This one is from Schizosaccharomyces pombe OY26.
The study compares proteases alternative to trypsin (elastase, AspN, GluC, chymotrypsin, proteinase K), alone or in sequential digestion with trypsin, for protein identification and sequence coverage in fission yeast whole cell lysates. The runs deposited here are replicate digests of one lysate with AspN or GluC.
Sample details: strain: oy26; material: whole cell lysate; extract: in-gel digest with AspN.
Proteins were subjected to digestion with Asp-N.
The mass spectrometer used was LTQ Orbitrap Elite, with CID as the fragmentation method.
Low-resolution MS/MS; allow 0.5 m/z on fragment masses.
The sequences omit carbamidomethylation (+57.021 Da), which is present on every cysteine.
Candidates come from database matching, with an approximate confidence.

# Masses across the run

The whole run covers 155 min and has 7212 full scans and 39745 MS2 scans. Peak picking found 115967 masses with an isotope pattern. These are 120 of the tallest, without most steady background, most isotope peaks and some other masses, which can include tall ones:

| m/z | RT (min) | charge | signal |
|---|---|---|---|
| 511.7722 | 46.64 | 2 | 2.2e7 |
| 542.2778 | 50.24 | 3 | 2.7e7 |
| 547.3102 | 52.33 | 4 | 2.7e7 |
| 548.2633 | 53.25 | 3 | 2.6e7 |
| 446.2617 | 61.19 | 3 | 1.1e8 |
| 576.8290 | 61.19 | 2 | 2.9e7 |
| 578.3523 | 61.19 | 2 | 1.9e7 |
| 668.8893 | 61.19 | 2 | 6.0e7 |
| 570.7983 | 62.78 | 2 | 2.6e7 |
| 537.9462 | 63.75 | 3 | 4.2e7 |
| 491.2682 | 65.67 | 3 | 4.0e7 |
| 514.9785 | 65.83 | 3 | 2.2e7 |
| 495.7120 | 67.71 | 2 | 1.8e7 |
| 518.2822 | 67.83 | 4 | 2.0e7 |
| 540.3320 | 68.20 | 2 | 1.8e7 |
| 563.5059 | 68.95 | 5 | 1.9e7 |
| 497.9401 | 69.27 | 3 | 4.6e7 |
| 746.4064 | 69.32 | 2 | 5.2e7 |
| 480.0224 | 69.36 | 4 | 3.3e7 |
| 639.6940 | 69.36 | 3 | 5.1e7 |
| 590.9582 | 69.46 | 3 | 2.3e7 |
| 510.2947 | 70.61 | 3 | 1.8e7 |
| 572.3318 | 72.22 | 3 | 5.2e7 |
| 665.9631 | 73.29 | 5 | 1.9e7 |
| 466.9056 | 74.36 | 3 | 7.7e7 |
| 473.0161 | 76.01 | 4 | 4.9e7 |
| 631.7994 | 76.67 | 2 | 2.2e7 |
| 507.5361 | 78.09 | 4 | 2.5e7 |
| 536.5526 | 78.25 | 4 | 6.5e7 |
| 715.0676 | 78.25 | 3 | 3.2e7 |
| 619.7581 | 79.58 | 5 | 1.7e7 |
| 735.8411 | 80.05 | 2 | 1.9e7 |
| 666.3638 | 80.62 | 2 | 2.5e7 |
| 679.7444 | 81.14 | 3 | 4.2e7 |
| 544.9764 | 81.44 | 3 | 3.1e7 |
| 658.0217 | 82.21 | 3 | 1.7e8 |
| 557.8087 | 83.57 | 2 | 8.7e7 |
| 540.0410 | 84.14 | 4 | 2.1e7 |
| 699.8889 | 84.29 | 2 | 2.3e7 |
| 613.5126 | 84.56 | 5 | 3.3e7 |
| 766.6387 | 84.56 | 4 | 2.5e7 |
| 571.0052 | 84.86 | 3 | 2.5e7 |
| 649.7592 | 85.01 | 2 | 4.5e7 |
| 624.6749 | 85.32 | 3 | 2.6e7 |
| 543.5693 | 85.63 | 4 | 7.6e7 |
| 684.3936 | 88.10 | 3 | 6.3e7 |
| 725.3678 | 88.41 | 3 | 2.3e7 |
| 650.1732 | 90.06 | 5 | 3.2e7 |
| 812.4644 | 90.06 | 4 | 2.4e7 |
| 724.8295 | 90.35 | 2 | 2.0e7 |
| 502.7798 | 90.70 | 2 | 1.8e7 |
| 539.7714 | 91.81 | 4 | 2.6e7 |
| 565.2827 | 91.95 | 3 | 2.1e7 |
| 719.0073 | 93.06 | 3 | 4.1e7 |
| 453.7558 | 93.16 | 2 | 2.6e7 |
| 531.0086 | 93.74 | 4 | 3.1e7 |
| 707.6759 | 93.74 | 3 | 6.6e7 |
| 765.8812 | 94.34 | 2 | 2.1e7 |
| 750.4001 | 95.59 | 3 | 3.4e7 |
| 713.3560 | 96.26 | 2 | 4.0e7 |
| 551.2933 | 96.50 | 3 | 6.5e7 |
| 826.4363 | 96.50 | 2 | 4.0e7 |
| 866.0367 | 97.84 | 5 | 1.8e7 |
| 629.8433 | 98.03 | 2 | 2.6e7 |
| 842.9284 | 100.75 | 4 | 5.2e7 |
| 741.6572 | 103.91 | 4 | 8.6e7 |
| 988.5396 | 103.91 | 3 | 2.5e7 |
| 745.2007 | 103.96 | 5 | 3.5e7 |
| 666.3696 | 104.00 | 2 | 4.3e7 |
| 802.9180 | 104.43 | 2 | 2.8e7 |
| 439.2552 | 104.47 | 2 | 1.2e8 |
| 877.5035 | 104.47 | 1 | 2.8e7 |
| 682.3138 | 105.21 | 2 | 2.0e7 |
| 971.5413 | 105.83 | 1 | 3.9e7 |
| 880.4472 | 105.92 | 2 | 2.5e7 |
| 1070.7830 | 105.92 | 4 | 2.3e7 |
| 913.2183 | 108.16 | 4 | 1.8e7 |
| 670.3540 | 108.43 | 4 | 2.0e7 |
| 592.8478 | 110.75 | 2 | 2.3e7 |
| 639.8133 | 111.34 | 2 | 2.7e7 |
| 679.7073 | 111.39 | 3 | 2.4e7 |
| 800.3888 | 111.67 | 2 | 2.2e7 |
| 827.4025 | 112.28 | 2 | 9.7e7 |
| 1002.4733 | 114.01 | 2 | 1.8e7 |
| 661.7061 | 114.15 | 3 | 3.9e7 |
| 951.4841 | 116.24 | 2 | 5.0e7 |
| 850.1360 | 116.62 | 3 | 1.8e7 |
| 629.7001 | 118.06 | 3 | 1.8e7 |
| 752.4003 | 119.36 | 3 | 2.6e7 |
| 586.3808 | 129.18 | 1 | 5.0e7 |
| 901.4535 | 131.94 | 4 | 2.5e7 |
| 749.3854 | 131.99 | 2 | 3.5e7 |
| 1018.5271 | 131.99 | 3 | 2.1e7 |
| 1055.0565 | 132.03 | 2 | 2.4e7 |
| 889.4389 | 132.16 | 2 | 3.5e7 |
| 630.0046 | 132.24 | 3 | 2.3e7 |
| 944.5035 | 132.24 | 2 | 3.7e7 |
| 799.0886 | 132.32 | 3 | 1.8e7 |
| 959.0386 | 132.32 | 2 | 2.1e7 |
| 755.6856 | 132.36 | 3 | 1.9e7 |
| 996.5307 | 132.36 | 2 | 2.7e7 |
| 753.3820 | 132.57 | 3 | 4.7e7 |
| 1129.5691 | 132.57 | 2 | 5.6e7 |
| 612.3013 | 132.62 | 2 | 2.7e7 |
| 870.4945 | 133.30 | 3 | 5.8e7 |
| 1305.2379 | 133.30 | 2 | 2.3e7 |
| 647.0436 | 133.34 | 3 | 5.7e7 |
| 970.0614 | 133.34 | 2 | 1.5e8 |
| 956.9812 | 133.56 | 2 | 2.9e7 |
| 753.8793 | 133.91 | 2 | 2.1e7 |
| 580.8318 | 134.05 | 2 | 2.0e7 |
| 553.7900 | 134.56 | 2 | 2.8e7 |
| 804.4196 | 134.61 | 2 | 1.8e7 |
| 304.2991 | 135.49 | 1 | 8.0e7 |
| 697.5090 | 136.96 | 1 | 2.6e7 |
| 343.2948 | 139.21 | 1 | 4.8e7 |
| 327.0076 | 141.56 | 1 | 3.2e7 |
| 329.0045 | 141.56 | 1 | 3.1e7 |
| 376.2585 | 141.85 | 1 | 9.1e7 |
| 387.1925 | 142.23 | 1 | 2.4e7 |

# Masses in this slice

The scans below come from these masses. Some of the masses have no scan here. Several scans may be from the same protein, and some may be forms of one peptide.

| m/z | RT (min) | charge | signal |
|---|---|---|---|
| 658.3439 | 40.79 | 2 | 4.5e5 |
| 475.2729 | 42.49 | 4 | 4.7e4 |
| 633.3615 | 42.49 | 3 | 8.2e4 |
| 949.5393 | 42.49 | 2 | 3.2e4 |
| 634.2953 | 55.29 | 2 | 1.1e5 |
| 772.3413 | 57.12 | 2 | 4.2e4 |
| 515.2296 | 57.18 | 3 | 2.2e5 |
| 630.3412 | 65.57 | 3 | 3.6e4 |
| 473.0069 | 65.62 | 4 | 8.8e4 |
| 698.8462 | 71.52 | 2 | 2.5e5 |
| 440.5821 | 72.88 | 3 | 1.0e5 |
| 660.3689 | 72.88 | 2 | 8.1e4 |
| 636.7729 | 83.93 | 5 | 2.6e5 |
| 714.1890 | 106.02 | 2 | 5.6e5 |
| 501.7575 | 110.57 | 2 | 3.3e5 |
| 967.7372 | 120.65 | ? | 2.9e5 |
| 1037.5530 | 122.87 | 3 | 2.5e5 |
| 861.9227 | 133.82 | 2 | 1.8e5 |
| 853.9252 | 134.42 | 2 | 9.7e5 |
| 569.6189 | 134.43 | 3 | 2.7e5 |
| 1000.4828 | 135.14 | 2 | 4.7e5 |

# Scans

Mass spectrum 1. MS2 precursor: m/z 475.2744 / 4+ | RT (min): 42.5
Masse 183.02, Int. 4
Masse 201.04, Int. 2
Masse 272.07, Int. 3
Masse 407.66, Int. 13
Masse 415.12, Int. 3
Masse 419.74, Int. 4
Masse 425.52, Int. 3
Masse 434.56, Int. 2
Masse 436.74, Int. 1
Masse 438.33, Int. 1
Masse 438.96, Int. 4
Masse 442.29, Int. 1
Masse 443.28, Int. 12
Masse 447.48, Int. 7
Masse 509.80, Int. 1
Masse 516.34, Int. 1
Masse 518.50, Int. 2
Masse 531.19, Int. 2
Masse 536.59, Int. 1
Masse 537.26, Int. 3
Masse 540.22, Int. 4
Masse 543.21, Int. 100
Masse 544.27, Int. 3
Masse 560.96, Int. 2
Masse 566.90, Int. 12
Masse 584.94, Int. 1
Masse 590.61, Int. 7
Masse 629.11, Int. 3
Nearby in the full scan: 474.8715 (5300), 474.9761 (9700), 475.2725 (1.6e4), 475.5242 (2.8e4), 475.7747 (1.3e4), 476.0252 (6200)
Fragment assignments:
183.02  b2-H2O
272.07  b3
443.28  y14 3+
540.22  b12 2+
543.21  y17 3+
566.90  y18 3+
629.11  y13 2+
Sequences that fit:
  (+42.01)-SAAPTTAPVAAVSKKGKKSG - probable
From: Large ribosomal subunit protein eL30B (rpl3002, Q9UTP0)

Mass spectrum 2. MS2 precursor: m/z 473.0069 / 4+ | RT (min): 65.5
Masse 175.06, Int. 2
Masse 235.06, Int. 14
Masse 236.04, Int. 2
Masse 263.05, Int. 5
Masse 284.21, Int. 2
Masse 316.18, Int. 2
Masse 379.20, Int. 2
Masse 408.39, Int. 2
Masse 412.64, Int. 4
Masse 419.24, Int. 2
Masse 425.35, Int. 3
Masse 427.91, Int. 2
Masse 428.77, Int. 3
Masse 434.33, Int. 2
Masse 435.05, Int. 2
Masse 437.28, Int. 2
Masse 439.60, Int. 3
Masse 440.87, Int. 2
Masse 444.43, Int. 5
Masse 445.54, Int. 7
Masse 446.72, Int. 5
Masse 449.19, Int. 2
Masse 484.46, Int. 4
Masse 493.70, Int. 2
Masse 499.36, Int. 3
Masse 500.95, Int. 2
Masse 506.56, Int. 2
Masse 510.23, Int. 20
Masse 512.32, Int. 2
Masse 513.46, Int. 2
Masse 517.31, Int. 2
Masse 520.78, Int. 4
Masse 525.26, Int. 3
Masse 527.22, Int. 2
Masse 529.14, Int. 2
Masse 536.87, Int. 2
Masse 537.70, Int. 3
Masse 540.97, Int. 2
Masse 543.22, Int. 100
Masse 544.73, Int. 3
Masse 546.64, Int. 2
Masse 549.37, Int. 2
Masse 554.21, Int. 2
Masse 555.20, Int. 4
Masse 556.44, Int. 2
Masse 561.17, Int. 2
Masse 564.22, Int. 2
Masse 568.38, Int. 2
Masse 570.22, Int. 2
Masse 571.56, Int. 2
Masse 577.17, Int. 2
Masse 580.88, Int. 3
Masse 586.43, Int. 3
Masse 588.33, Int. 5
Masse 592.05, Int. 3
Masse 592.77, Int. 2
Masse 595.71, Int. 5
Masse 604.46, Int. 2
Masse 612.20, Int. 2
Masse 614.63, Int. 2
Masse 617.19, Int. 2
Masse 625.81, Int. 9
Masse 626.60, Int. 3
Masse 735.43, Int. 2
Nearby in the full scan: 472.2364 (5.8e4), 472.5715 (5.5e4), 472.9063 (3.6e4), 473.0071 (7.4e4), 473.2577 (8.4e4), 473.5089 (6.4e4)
Fragment assignments:
235.06  a2
263.05  b2
510.23  y13 3+
517.31  y5
525.26  b4
543.22  y14 3+
588.33  y6
Sequences that fit:
  DFVYHNKHIFAGKTVL - confident
From: Ribosomal protein arginine N-methyltransferase rmt3 (rmt3, O13648)

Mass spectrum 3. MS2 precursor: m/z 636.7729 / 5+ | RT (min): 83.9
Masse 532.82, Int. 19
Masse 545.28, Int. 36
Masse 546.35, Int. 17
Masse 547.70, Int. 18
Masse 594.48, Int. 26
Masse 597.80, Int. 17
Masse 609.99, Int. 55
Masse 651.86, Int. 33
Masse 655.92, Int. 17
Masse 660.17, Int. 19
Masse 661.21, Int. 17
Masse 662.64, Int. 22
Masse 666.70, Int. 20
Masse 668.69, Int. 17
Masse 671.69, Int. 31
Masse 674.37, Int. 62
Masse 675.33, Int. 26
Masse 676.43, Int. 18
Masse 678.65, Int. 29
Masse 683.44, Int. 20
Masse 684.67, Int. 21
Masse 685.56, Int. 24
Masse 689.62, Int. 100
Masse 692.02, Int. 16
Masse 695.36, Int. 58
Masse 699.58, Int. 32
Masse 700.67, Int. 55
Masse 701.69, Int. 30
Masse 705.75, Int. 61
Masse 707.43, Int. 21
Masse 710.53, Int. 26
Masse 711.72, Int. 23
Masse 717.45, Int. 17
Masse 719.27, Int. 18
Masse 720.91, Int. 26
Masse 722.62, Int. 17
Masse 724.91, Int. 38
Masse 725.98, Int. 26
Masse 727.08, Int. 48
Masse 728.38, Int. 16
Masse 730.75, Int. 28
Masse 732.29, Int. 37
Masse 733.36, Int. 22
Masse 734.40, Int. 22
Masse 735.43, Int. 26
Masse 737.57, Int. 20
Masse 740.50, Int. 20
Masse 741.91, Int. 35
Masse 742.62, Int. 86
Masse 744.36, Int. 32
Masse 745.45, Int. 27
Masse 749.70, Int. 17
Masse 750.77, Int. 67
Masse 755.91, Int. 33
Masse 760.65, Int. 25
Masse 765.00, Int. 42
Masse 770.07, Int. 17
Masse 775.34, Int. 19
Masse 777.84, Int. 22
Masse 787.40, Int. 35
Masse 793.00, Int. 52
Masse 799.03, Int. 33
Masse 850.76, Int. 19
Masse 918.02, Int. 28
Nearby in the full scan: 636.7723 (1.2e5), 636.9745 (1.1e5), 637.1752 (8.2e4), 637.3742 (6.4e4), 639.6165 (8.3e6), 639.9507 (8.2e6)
Fragment assignments:
545.28  y4 or b5
674.37  y5
675.33  y5 iso1
732.29  y18 3+
787.40  y6
799.03  b14 2+
Sequences that fit:
  DVSKDAEIKKLKLQNQLLISQLEEIRK - confident
From: Ribosomal protein arginine N-methyltransferase rmt3 (rmt3, O13648)

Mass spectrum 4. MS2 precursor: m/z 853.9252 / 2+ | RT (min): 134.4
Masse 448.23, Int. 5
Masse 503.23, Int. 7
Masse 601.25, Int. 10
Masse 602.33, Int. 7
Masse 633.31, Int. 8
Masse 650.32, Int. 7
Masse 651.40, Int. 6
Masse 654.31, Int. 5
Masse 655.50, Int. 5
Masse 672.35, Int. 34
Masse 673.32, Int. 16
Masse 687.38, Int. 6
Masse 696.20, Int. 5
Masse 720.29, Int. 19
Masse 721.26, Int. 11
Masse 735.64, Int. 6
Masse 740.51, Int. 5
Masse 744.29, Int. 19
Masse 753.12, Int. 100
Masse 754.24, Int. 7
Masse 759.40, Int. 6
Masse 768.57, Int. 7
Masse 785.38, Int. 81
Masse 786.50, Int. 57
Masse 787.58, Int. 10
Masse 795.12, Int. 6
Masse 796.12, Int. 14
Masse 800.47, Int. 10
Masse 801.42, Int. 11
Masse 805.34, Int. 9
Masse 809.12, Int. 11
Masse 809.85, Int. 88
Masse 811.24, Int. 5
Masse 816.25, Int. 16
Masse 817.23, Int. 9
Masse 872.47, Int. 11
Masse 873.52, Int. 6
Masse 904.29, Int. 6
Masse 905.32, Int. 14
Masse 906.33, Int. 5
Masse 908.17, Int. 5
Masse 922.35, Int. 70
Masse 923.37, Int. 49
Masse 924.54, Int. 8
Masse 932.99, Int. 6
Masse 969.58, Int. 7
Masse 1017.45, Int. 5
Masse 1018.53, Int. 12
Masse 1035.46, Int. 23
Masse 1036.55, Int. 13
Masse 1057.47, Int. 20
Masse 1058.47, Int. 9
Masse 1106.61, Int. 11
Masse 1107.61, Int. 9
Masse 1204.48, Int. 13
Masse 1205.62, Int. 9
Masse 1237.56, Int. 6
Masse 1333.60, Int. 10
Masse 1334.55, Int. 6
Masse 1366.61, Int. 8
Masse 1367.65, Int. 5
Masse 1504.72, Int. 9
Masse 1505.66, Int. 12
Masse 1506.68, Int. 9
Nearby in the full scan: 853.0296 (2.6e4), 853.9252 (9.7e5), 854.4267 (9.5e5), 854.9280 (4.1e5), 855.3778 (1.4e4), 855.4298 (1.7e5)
Fragment assignments:
503.23  y5
601.25  b5
633.31  y6-NH3
650.32  y6
654.31  b6-H2O
672.35  b6
673.32  b6 iso1
721.26  y7
785.38  b7
872.47  b8
873.52  b8 iso1
904.29  y9-H2O
905.32  y9-NH3
906.33  y9-NH3 iso1
922.35  y9
923.37  y9 iso1
1017.45  y10-H2O
1018.53  y10-NH3
1035.46  y10
1036.55  y10 iso1
1057.47  b10
1058.47  b10 iso1
1106.61  y11
1107.61  y11 iso1
1204.48  b11
1205.62  b11 iso1
1237.56  y12
1333.60  b12
1334.55  b12 iso1
1504.72  b14
Sequences that fit:
  DIIQMAISNAFENGLA - confident
From: Ribosomal protein arginine N-methyltransferase rmt3 (rmt3, O13648)

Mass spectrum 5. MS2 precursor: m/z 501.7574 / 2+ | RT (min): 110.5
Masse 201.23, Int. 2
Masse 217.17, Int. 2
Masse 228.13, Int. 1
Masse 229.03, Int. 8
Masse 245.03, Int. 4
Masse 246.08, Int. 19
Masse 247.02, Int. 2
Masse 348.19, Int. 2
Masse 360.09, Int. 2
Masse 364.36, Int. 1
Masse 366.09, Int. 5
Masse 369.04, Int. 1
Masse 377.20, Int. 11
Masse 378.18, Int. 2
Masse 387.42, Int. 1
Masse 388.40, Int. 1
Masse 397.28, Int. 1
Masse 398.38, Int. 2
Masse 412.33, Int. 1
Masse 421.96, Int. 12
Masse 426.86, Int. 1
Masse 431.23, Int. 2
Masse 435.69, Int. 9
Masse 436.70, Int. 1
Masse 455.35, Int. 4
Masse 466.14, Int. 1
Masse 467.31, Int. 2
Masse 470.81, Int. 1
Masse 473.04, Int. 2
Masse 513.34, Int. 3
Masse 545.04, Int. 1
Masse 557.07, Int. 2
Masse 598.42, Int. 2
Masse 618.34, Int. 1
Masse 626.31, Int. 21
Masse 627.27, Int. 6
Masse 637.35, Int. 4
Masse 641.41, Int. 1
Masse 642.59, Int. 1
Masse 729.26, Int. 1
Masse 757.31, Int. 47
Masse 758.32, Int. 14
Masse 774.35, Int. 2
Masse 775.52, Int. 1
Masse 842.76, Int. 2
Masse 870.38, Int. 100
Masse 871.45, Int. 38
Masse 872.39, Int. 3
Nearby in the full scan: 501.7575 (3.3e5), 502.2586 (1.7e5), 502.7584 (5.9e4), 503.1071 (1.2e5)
Fragment assignments:
246.08  y2
360.09  y3-NH3
366.09  b3
377.20  y3
378.18  y3 iso1
513.34  b4
626.31  b5
627.27  b5 iso1
637.35  y5
757.31  b6
758.32  b6 iso1
774.35  y6
775.52  y6 iso1
870.38  b7
871.45  b7 iso1
Sequences that fit:
  DIHFLMLN - confident
From: Ribosomal protein arginine N-methyltransferase rmt3 (rmt3, O13648)

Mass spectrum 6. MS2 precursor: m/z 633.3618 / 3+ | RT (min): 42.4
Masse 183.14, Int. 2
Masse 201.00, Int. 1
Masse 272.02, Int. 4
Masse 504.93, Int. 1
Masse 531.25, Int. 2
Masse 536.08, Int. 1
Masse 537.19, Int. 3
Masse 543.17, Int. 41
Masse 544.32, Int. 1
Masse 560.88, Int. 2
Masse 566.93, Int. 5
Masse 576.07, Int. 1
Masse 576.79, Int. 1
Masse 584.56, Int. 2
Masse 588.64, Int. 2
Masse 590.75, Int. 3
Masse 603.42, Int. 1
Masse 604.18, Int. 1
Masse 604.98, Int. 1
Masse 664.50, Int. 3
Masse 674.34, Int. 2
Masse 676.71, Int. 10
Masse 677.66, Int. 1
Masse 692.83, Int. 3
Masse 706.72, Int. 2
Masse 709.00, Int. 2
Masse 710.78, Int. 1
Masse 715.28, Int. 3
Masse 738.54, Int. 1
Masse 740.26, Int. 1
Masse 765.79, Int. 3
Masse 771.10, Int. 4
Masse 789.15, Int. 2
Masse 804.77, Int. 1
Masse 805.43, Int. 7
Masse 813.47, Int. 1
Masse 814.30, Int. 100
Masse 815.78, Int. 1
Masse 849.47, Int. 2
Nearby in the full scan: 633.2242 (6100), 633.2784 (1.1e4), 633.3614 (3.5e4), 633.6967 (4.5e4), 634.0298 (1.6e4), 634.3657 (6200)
The same neutral mass as scan 1, at another charge and at about the same time. The peaks in common include scan 1's b3, y17 3+ and y18 3+.
Fragment assignments:
272.02  b3
543.17  y17 3+
566.93  y18 3+
664.50  y14 2+
765.79  y16 2+
814.30  y17 2+
Sequences that fit:
  (+42.01)-SAAPTTAPVAAVSKKGKKSG - probable
From: Large ribosomal subunit protein eL30B (rpl3002, Q9UTP0)

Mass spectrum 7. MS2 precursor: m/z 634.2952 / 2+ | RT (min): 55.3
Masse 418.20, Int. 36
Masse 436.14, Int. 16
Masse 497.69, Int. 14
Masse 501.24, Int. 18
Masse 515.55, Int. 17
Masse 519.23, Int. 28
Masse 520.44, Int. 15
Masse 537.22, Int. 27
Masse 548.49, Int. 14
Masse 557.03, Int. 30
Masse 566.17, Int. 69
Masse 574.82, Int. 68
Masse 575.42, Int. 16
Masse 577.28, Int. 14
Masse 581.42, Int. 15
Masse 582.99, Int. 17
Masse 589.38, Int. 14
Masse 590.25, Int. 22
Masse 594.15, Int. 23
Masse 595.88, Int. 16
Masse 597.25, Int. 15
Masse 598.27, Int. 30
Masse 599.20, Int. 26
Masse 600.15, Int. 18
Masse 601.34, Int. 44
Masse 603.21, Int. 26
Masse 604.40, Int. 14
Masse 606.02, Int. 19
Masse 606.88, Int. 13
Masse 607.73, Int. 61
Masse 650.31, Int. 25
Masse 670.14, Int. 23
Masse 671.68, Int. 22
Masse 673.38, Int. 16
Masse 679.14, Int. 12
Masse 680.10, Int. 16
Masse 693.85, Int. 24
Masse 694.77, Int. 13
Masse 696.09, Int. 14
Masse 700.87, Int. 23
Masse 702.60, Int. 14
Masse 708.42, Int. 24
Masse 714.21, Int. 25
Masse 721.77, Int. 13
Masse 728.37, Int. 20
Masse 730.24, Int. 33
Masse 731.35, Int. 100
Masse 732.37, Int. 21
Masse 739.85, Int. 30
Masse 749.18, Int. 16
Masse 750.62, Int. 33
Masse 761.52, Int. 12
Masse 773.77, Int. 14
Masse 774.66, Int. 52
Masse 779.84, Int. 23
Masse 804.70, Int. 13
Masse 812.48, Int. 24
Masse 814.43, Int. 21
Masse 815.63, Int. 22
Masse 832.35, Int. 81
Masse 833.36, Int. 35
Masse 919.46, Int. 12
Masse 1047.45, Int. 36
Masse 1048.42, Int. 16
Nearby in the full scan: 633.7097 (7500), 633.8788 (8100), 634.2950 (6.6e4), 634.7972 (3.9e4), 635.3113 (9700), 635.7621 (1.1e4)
Fragment assignments:
418.20  y4-H2O
436.14  y4
519.23  y5-H2O
537.22  y5
574.82  b10 2+
650.31  y6
731.35  b6
732.37  b6 iso1
832.35  b7
833.36  b7 iso1
919.46  b8
1047.45  b9
1048.42  b9 iso1
Sequences that fit:
  DKMNELTSQTT - confident
From: Ribosomal protein arginine N-methyltransferase rmt3 (rmt3, O13648)

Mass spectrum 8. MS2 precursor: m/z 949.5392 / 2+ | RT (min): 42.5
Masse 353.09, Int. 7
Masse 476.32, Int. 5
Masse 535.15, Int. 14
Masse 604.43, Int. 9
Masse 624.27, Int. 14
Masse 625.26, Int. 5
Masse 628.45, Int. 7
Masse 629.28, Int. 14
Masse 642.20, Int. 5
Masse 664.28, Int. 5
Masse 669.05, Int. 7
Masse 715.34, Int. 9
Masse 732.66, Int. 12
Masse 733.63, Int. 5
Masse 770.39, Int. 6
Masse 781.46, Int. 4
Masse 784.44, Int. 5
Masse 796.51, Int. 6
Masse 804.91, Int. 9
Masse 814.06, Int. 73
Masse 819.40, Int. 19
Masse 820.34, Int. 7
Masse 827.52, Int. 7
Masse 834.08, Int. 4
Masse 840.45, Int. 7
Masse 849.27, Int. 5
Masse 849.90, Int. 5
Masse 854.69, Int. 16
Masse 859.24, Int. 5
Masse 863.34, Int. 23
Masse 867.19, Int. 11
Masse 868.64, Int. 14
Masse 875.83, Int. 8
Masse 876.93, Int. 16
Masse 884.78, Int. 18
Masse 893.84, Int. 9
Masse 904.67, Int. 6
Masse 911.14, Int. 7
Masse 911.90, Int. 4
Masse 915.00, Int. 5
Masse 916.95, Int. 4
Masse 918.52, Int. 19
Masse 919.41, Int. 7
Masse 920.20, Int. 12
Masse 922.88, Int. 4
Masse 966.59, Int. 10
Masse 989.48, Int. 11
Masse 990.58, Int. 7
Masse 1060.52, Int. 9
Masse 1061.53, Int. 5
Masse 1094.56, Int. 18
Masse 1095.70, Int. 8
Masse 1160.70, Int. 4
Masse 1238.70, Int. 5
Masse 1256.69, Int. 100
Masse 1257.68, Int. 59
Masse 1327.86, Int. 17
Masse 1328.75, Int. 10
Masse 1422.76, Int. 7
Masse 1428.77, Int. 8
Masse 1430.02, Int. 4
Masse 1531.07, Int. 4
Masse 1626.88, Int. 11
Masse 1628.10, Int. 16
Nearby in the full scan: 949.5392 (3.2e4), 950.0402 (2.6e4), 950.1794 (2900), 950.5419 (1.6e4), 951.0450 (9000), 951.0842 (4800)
Fragment assignments:
476.32  y5
604.43  y6
624.27  b7-H2O
625.26  b7-H2O iso1
629.28  y13 2+
642.20  b7
664.28  y14 2+
715.34  y7-NH3 or y15 2+
732.66  y7
733.63  y7 iso1
804.91  y17-H2O 2+ or b17 2+
814.06  y17 2+
819.40  y8
840.45  y18-H2O 2+
868.64  b18 2+
918.52  y9
919.41  y9 iso1
989.48  y10
990.58  y10 iso1
1060.52  y11
1238.70  y13-H2O
1256.69  y13
1257.68  y13 iso1
1327.86  y14
1328.75  y14 iso1
1422.76  b15
1428.77  y15
1626.88  y17
Sequences that fit:
  (+42.01)-SAAPTTAPVAAVSKKGKKSG - confident
From: Large ribosomal subunit protein eL30B (rpl3002, Q9UTP0)

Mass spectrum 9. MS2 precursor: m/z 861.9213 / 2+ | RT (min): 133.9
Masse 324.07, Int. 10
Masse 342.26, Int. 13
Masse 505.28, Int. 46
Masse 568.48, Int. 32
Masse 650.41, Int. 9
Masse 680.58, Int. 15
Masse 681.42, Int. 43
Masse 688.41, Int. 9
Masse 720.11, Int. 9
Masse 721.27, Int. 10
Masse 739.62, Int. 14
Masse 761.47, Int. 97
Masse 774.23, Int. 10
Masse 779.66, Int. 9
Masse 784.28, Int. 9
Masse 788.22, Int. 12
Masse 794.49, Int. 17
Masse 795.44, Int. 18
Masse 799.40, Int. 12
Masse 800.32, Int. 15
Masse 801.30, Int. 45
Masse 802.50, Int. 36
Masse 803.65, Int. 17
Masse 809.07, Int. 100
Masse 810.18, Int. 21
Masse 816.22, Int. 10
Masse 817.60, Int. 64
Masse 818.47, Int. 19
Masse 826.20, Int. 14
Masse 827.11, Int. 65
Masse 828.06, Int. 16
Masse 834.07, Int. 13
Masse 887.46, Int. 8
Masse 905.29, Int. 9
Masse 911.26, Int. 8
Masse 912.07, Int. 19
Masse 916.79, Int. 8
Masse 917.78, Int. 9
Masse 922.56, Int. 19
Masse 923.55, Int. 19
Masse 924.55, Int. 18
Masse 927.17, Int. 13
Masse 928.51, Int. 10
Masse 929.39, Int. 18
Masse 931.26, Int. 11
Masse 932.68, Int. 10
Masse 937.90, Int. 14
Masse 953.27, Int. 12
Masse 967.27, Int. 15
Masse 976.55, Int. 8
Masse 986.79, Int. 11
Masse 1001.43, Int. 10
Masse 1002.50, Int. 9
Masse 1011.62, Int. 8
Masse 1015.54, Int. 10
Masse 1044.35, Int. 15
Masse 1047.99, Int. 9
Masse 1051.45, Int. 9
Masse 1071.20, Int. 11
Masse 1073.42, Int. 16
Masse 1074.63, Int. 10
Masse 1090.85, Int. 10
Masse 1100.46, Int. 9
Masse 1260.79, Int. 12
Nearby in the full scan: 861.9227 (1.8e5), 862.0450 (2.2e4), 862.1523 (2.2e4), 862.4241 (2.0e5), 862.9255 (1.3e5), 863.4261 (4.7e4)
Against scan 4, this peptide measures about 15.99 Da heavier. Recurring here: scan 4's y6 and y7. Moved by the same mass: scan 4's b6 to 688.41, b7 to 801.30, b10 to 1073.42.
Fragment assignments:
324.07  b3-H2O
342.26  b3
650.41  y6
688.41  b6
721.27  y7
784.28  b7-NH3
801.30  b7
905.29  y9-NH3
1073.42  b10
Sequences that fit:
  DIIQM(+15.99)AISNAFENGLA - probable
From: Ribosomal protein arginine N-methyltransferase rmt3 (rmt3, O13648)

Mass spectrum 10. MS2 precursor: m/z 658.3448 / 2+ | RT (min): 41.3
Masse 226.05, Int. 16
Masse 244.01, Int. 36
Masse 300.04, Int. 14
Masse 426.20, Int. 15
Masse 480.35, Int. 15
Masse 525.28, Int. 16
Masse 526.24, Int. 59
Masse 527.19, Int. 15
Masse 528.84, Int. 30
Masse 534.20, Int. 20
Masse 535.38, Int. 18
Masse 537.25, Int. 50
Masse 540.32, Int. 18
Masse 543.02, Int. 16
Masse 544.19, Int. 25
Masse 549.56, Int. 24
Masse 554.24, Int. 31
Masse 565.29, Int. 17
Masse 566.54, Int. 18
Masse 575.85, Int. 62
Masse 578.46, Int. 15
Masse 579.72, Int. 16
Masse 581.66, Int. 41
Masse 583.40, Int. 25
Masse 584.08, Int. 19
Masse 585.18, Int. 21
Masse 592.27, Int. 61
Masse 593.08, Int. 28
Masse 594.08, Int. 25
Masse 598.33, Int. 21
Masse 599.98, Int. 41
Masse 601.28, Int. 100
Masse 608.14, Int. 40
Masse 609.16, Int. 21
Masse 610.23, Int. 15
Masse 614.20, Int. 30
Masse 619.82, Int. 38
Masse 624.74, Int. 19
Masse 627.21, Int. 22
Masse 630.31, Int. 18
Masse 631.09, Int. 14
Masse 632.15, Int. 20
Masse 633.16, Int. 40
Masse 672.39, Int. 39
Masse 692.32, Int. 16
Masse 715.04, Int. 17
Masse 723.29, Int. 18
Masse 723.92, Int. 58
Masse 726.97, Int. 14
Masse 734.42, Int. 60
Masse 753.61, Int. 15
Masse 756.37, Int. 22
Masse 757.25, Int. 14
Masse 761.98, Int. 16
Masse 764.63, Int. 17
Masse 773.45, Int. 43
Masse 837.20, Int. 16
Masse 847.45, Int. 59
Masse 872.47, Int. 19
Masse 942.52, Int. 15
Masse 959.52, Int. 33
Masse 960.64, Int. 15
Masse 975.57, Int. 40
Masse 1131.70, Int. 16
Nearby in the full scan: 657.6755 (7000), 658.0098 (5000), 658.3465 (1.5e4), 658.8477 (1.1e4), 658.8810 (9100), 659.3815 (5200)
Fragment assignments:
226.05  b2-H2O
244.01  b2
426.20  b4-H2O
480.35  y9 2+
525.28  b5-H2O
526.24  b5-NH3
527.19  b5-NH3 iso1
537.25  y10 2+
601.28  y11 2+
672.39  y6
723.29  b7-H2O
756.37  y7-NH3
757.25  y7-NH3 iso1
773.45  y7
872.47  y8
942.52  y9-NH3
959.52  y9
960.64  y9 iso1
Sequences that fit:
  DQLSVTPKKADN - confident
From: Ribosomal protein arginine N-methyltransferase rmt3 (rmt3, O13648)

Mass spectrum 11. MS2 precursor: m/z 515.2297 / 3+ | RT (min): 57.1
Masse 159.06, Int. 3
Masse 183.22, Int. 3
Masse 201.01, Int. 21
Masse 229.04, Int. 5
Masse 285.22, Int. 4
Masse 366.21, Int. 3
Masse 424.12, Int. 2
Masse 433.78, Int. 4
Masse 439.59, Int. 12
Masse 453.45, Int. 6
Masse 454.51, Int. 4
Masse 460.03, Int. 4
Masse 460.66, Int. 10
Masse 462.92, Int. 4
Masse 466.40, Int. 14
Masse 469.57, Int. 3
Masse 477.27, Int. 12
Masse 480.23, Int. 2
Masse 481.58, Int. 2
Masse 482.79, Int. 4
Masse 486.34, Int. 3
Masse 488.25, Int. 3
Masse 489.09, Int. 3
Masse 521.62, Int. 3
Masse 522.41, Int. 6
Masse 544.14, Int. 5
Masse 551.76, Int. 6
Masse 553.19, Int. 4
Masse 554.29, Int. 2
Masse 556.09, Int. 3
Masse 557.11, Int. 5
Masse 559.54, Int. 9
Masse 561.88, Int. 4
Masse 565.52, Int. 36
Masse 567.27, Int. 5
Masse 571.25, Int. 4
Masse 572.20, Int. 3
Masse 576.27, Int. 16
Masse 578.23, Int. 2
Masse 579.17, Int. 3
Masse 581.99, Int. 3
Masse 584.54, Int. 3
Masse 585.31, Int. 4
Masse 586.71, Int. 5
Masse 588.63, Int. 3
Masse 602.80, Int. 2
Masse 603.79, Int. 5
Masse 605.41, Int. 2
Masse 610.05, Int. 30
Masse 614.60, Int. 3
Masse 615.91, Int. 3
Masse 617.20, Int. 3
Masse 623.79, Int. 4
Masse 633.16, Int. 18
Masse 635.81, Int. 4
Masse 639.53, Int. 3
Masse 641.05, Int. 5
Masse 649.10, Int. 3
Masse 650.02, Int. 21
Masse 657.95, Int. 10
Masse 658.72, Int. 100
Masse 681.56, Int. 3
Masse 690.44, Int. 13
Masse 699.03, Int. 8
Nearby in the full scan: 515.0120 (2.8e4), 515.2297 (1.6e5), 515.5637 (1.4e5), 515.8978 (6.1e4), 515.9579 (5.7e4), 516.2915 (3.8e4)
Fragment assignments:
159.06  immonium W
201.01  a2
229.04  b2
439.59  y10 3+
477.27  y11 3+
488.25  y4
565.52  y9 2+
617.20  y5
633.16  b10 2+
658.72  y10 2+
Sequences that fit:
  DLWSHCKEAHNF - confident
From: Ribosomal protein arginine N-methyltransferase rmt3 (rmt3, O13648)

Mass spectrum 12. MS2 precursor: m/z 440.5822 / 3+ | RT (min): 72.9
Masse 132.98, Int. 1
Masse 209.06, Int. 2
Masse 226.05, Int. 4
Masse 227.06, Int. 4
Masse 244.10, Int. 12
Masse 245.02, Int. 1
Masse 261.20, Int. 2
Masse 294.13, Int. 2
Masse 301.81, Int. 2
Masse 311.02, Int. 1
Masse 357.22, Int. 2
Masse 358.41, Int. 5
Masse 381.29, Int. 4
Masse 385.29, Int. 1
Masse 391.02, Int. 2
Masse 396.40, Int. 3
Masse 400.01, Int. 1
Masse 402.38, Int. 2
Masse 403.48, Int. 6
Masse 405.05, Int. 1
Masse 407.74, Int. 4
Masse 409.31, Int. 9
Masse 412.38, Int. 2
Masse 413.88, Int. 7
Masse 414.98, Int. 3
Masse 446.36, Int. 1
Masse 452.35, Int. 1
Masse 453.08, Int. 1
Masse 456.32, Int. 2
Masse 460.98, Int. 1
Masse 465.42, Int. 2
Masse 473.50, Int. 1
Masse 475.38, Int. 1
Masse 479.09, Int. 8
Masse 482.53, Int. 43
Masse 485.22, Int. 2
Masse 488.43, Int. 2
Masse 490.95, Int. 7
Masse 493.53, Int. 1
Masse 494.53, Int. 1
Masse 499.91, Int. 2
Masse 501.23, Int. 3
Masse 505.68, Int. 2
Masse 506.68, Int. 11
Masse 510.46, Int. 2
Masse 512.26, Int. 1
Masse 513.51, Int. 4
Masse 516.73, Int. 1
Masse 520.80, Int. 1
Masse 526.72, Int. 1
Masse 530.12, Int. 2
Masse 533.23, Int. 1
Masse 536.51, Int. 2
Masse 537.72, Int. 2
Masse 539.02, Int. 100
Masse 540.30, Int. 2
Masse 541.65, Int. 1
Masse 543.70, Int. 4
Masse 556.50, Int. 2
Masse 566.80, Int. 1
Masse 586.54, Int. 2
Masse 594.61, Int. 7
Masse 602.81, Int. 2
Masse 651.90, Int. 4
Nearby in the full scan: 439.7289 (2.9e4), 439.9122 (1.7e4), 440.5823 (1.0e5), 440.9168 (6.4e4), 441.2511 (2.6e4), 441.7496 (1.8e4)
Fragment assignments:
226.05  b2-H2O
227.06  b2-NH3
244.10  b2
301.81  y5 2+
358.41  y6 2+
482.53  y8 2+
539.02  y9 2+
602.81  y10 2+
Sequences that fit:
  DQITFIRGKIE - confident
From: Ribosomal protein arginine N-methyltransferase rmt3 (rmt3, O13648)

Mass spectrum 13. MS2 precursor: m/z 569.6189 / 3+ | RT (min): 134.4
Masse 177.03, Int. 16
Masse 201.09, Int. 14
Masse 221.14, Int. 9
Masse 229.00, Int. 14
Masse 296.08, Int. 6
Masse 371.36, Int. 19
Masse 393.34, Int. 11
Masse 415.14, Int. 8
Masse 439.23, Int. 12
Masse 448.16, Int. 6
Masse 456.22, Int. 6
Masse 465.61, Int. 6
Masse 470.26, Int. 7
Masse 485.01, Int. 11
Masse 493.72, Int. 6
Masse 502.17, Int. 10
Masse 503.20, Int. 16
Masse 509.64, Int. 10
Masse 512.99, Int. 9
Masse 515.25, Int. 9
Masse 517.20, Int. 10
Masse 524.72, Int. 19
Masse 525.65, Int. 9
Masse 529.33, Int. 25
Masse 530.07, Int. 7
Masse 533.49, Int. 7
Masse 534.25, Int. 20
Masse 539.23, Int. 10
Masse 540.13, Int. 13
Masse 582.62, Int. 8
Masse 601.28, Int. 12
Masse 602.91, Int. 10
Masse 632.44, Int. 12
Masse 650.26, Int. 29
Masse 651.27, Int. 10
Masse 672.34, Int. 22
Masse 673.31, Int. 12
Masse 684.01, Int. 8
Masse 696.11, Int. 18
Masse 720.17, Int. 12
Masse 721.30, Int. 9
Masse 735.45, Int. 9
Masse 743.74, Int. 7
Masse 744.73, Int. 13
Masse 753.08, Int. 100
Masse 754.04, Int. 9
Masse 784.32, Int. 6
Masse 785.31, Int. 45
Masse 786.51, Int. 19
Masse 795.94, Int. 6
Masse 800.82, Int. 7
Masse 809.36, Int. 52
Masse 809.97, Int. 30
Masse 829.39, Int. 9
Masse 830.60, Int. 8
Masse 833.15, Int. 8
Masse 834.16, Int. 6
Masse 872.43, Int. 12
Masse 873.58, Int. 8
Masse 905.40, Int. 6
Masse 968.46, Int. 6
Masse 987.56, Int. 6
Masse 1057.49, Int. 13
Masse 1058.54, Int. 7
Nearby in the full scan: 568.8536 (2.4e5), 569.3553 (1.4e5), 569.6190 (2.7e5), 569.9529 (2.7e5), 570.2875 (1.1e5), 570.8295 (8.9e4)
The same neutral mass as scan 4, at another charge and at about the same time. The peaks in common include scan 4's b5, b6, b7, b8, b10, y5, y6 and y7.
Fragment assignments:
201.09  a2
229.00  b2
470.26  b4
493.72  b9 2+
503.20  y5
529.33  b10 2+
601.28  b5
602.91  b11 2+
650.26  y6
651.27  y6 iso1
672.34  b6
673.31  b6 iso1
721.30  y7
743.74  b14-H2O 2+
753.08  b14 2+
785.31  b7
809.36  b15 2+
872.43  b8
873.58  b8 iso1
905.40  y9-NH3
968.46  b9-H2O
1057.49  b10
1058.54  b10 iso1
Sequences that fit:
  DIIQMAISNAFENGLA - confident
From: Ribosomal protein arginine N-methyltransferase rmt3 (rmt3, O13648)

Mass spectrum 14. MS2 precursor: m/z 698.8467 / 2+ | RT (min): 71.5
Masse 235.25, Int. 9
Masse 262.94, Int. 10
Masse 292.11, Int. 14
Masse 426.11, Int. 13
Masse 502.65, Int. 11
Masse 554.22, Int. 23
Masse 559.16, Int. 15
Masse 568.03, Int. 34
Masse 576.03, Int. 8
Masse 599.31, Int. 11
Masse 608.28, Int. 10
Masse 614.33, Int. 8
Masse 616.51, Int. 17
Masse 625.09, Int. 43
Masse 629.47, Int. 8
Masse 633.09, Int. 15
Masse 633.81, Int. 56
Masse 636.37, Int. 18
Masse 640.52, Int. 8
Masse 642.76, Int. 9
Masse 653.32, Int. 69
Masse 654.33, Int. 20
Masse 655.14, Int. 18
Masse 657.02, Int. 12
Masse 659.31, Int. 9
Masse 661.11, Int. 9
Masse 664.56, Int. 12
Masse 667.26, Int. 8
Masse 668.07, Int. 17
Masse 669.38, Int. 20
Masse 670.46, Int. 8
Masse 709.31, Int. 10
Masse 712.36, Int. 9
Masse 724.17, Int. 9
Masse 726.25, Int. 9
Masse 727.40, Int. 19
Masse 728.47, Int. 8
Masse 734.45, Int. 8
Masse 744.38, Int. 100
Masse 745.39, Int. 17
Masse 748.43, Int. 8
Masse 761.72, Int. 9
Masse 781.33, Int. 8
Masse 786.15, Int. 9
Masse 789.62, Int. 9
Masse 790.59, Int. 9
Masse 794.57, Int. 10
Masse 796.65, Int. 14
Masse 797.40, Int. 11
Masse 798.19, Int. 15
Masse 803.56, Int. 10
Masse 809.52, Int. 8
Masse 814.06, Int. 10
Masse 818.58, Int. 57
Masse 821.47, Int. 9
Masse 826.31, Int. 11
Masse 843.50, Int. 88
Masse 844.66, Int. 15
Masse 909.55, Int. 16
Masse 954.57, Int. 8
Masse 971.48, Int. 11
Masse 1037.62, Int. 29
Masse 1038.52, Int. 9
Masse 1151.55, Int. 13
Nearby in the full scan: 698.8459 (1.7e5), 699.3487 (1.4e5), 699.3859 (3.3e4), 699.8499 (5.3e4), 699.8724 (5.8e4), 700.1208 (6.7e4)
Fragment assignments:
235.25  a2
262.94  b2
426.11  b3
554.22  b4
568.03  y9 2+
599.31  y5-NH3
616.51  y5
636.37  b5-NH3
653.32  b5
654.33  b5 iso1
727.40  y6-NH3
728.47  y6-NH3 iso1
744.38  y6
745.39  y6 iso1
781.33  b6
843.50  y7
844.66  y7 iso1
909.55  b7
954.57  y8-NH3
971.48  y8
1037.62  b8
1038.52  b8 iso1
1151.55  b9
Sequences that fit:
  DFYQVKQQNNL - confident
From: Ribosomal protein arginine N-methyltransferase rmt3 (rmt3, O13648)

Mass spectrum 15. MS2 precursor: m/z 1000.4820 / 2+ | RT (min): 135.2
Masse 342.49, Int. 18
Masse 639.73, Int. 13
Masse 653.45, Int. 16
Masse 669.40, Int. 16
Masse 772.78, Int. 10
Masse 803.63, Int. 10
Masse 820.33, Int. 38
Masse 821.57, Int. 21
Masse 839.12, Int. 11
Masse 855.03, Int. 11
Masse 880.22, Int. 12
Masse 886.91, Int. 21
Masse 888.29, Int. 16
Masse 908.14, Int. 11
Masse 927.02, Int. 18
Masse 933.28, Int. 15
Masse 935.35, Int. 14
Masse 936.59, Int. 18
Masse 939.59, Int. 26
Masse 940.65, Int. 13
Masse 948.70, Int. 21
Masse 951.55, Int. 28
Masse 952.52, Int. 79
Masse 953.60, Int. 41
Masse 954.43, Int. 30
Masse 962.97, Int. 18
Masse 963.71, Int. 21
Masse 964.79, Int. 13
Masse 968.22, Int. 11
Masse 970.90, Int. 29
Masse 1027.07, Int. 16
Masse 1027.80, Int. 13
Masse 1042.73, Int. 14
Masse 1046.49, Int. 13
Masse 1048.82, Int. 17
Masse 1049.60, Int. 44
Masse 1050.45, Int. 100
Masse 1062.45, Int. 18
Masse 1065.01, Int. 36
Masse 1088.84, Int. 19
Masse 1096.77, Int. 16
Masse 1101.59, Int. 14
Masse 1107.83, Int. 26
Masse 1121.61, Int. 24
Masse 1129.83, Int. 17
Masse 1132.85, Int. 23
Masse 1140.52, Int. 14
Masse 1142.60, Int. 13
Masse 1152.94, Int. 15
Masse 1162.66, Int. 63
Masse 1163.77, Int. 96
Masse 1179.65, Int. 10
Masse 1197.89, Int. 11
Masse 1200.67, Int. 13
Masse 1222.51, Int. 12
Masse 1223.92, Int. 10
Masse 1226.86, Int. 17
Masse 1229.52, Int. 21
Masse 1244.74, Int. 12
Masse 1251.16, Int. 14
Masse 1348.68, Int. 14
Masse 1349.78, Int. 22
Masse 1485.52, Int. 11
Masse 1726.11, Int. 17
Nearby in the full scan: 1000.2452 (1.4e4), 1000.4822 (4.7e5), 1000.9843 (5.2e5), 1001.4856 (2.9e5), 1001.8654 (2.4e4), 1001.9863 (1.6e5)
Fragment assignments:
820.33  b7-H2O
951.55  b8
952.52  y9
953.60  y9 iso1
1049.60  y10
1162.66  y11
1163.77  b10
1348.68  y13
Sequences that fit:
  DEYMISVLPDDSVLFSLG - probable
From: Ribosomal protein arginine N-methyltransferase rmt3 (rmt3, O13648)

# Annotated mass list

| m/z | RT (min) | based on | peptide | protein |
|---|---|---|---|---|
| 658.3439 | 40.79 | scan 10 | DQLSVTPKKADN | rmt3 |
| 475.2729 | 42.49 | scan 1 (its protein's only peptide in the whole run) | (+42.01)-SAAPTTAPVAAVSKKGKKSG | rpl3002 (rests on one peptide) |
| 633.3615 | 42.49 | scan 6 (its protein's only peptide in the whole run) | (+42.01)-SAAPTTAPVAAVSKKGKKSG | rpl3002 (rests on one peptide) |
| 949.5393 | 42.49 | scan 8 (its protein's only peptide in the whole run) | (+42.01)-SAAPTTAPVAAVSKKGKKSG | rpl3002 (rests on one peptide) |
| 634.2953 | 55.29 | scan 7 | DKMNELTSQTT | rmt3 |
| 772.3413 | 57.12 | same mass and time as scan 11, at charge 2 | DLWSHCKEAHNF | rmt3 |
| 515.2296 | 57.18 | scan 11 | DLWSHCKEAHNF | rmt3 |
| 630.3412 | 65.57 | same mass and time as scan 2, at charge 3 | DFVYHNKHIFAGKTVL | rmt3 |
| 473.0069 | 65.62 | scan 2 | DFVYHNKHIFAGKTVL | rmt3 |
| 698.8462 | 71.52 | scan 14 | DFYQVKQQNNL | rmt3 |
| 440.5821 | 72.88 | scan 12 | DQITFIRGKIE | rmt3 |
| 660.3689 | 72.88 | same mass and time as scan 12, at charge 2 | DQITFIRGKIE | rmt3 |
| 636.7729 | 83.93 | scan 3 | DVSKDAEIKKLKLQNQLLISQLEEIRK | rmt3 |
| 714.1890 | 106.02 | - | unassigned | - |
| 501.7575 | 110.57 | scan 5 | DIHFLMLN | rmt3 |
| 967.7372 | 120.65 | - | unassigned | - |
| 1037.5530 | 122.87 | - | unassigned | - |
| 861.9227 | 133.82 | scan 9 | DIIQM(+15.99)AISNAFENGLA | rmt3 |
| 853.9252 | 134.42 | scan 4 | DIIQMAISNAFENGLA | rmt3 |
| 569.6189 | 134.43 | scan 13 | DIIQMAISNAFENGLA | rmt3 |
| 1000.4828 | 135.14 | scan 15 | DEYMISVLPDDSVLFSLG | rmt3 |

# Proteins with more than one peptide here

- Scans 2, 3, 4, 5, 7, 9, 10, 11, 12, 13, 14 and 15: 10 peptides of Ribosomal protein arginine N-methyltransferase rmt3 (rmt3, O13648). These scans cover residues 72-94, 128-145, 167-216, 228-235, 245-260 and 288-314 of its 543 residues.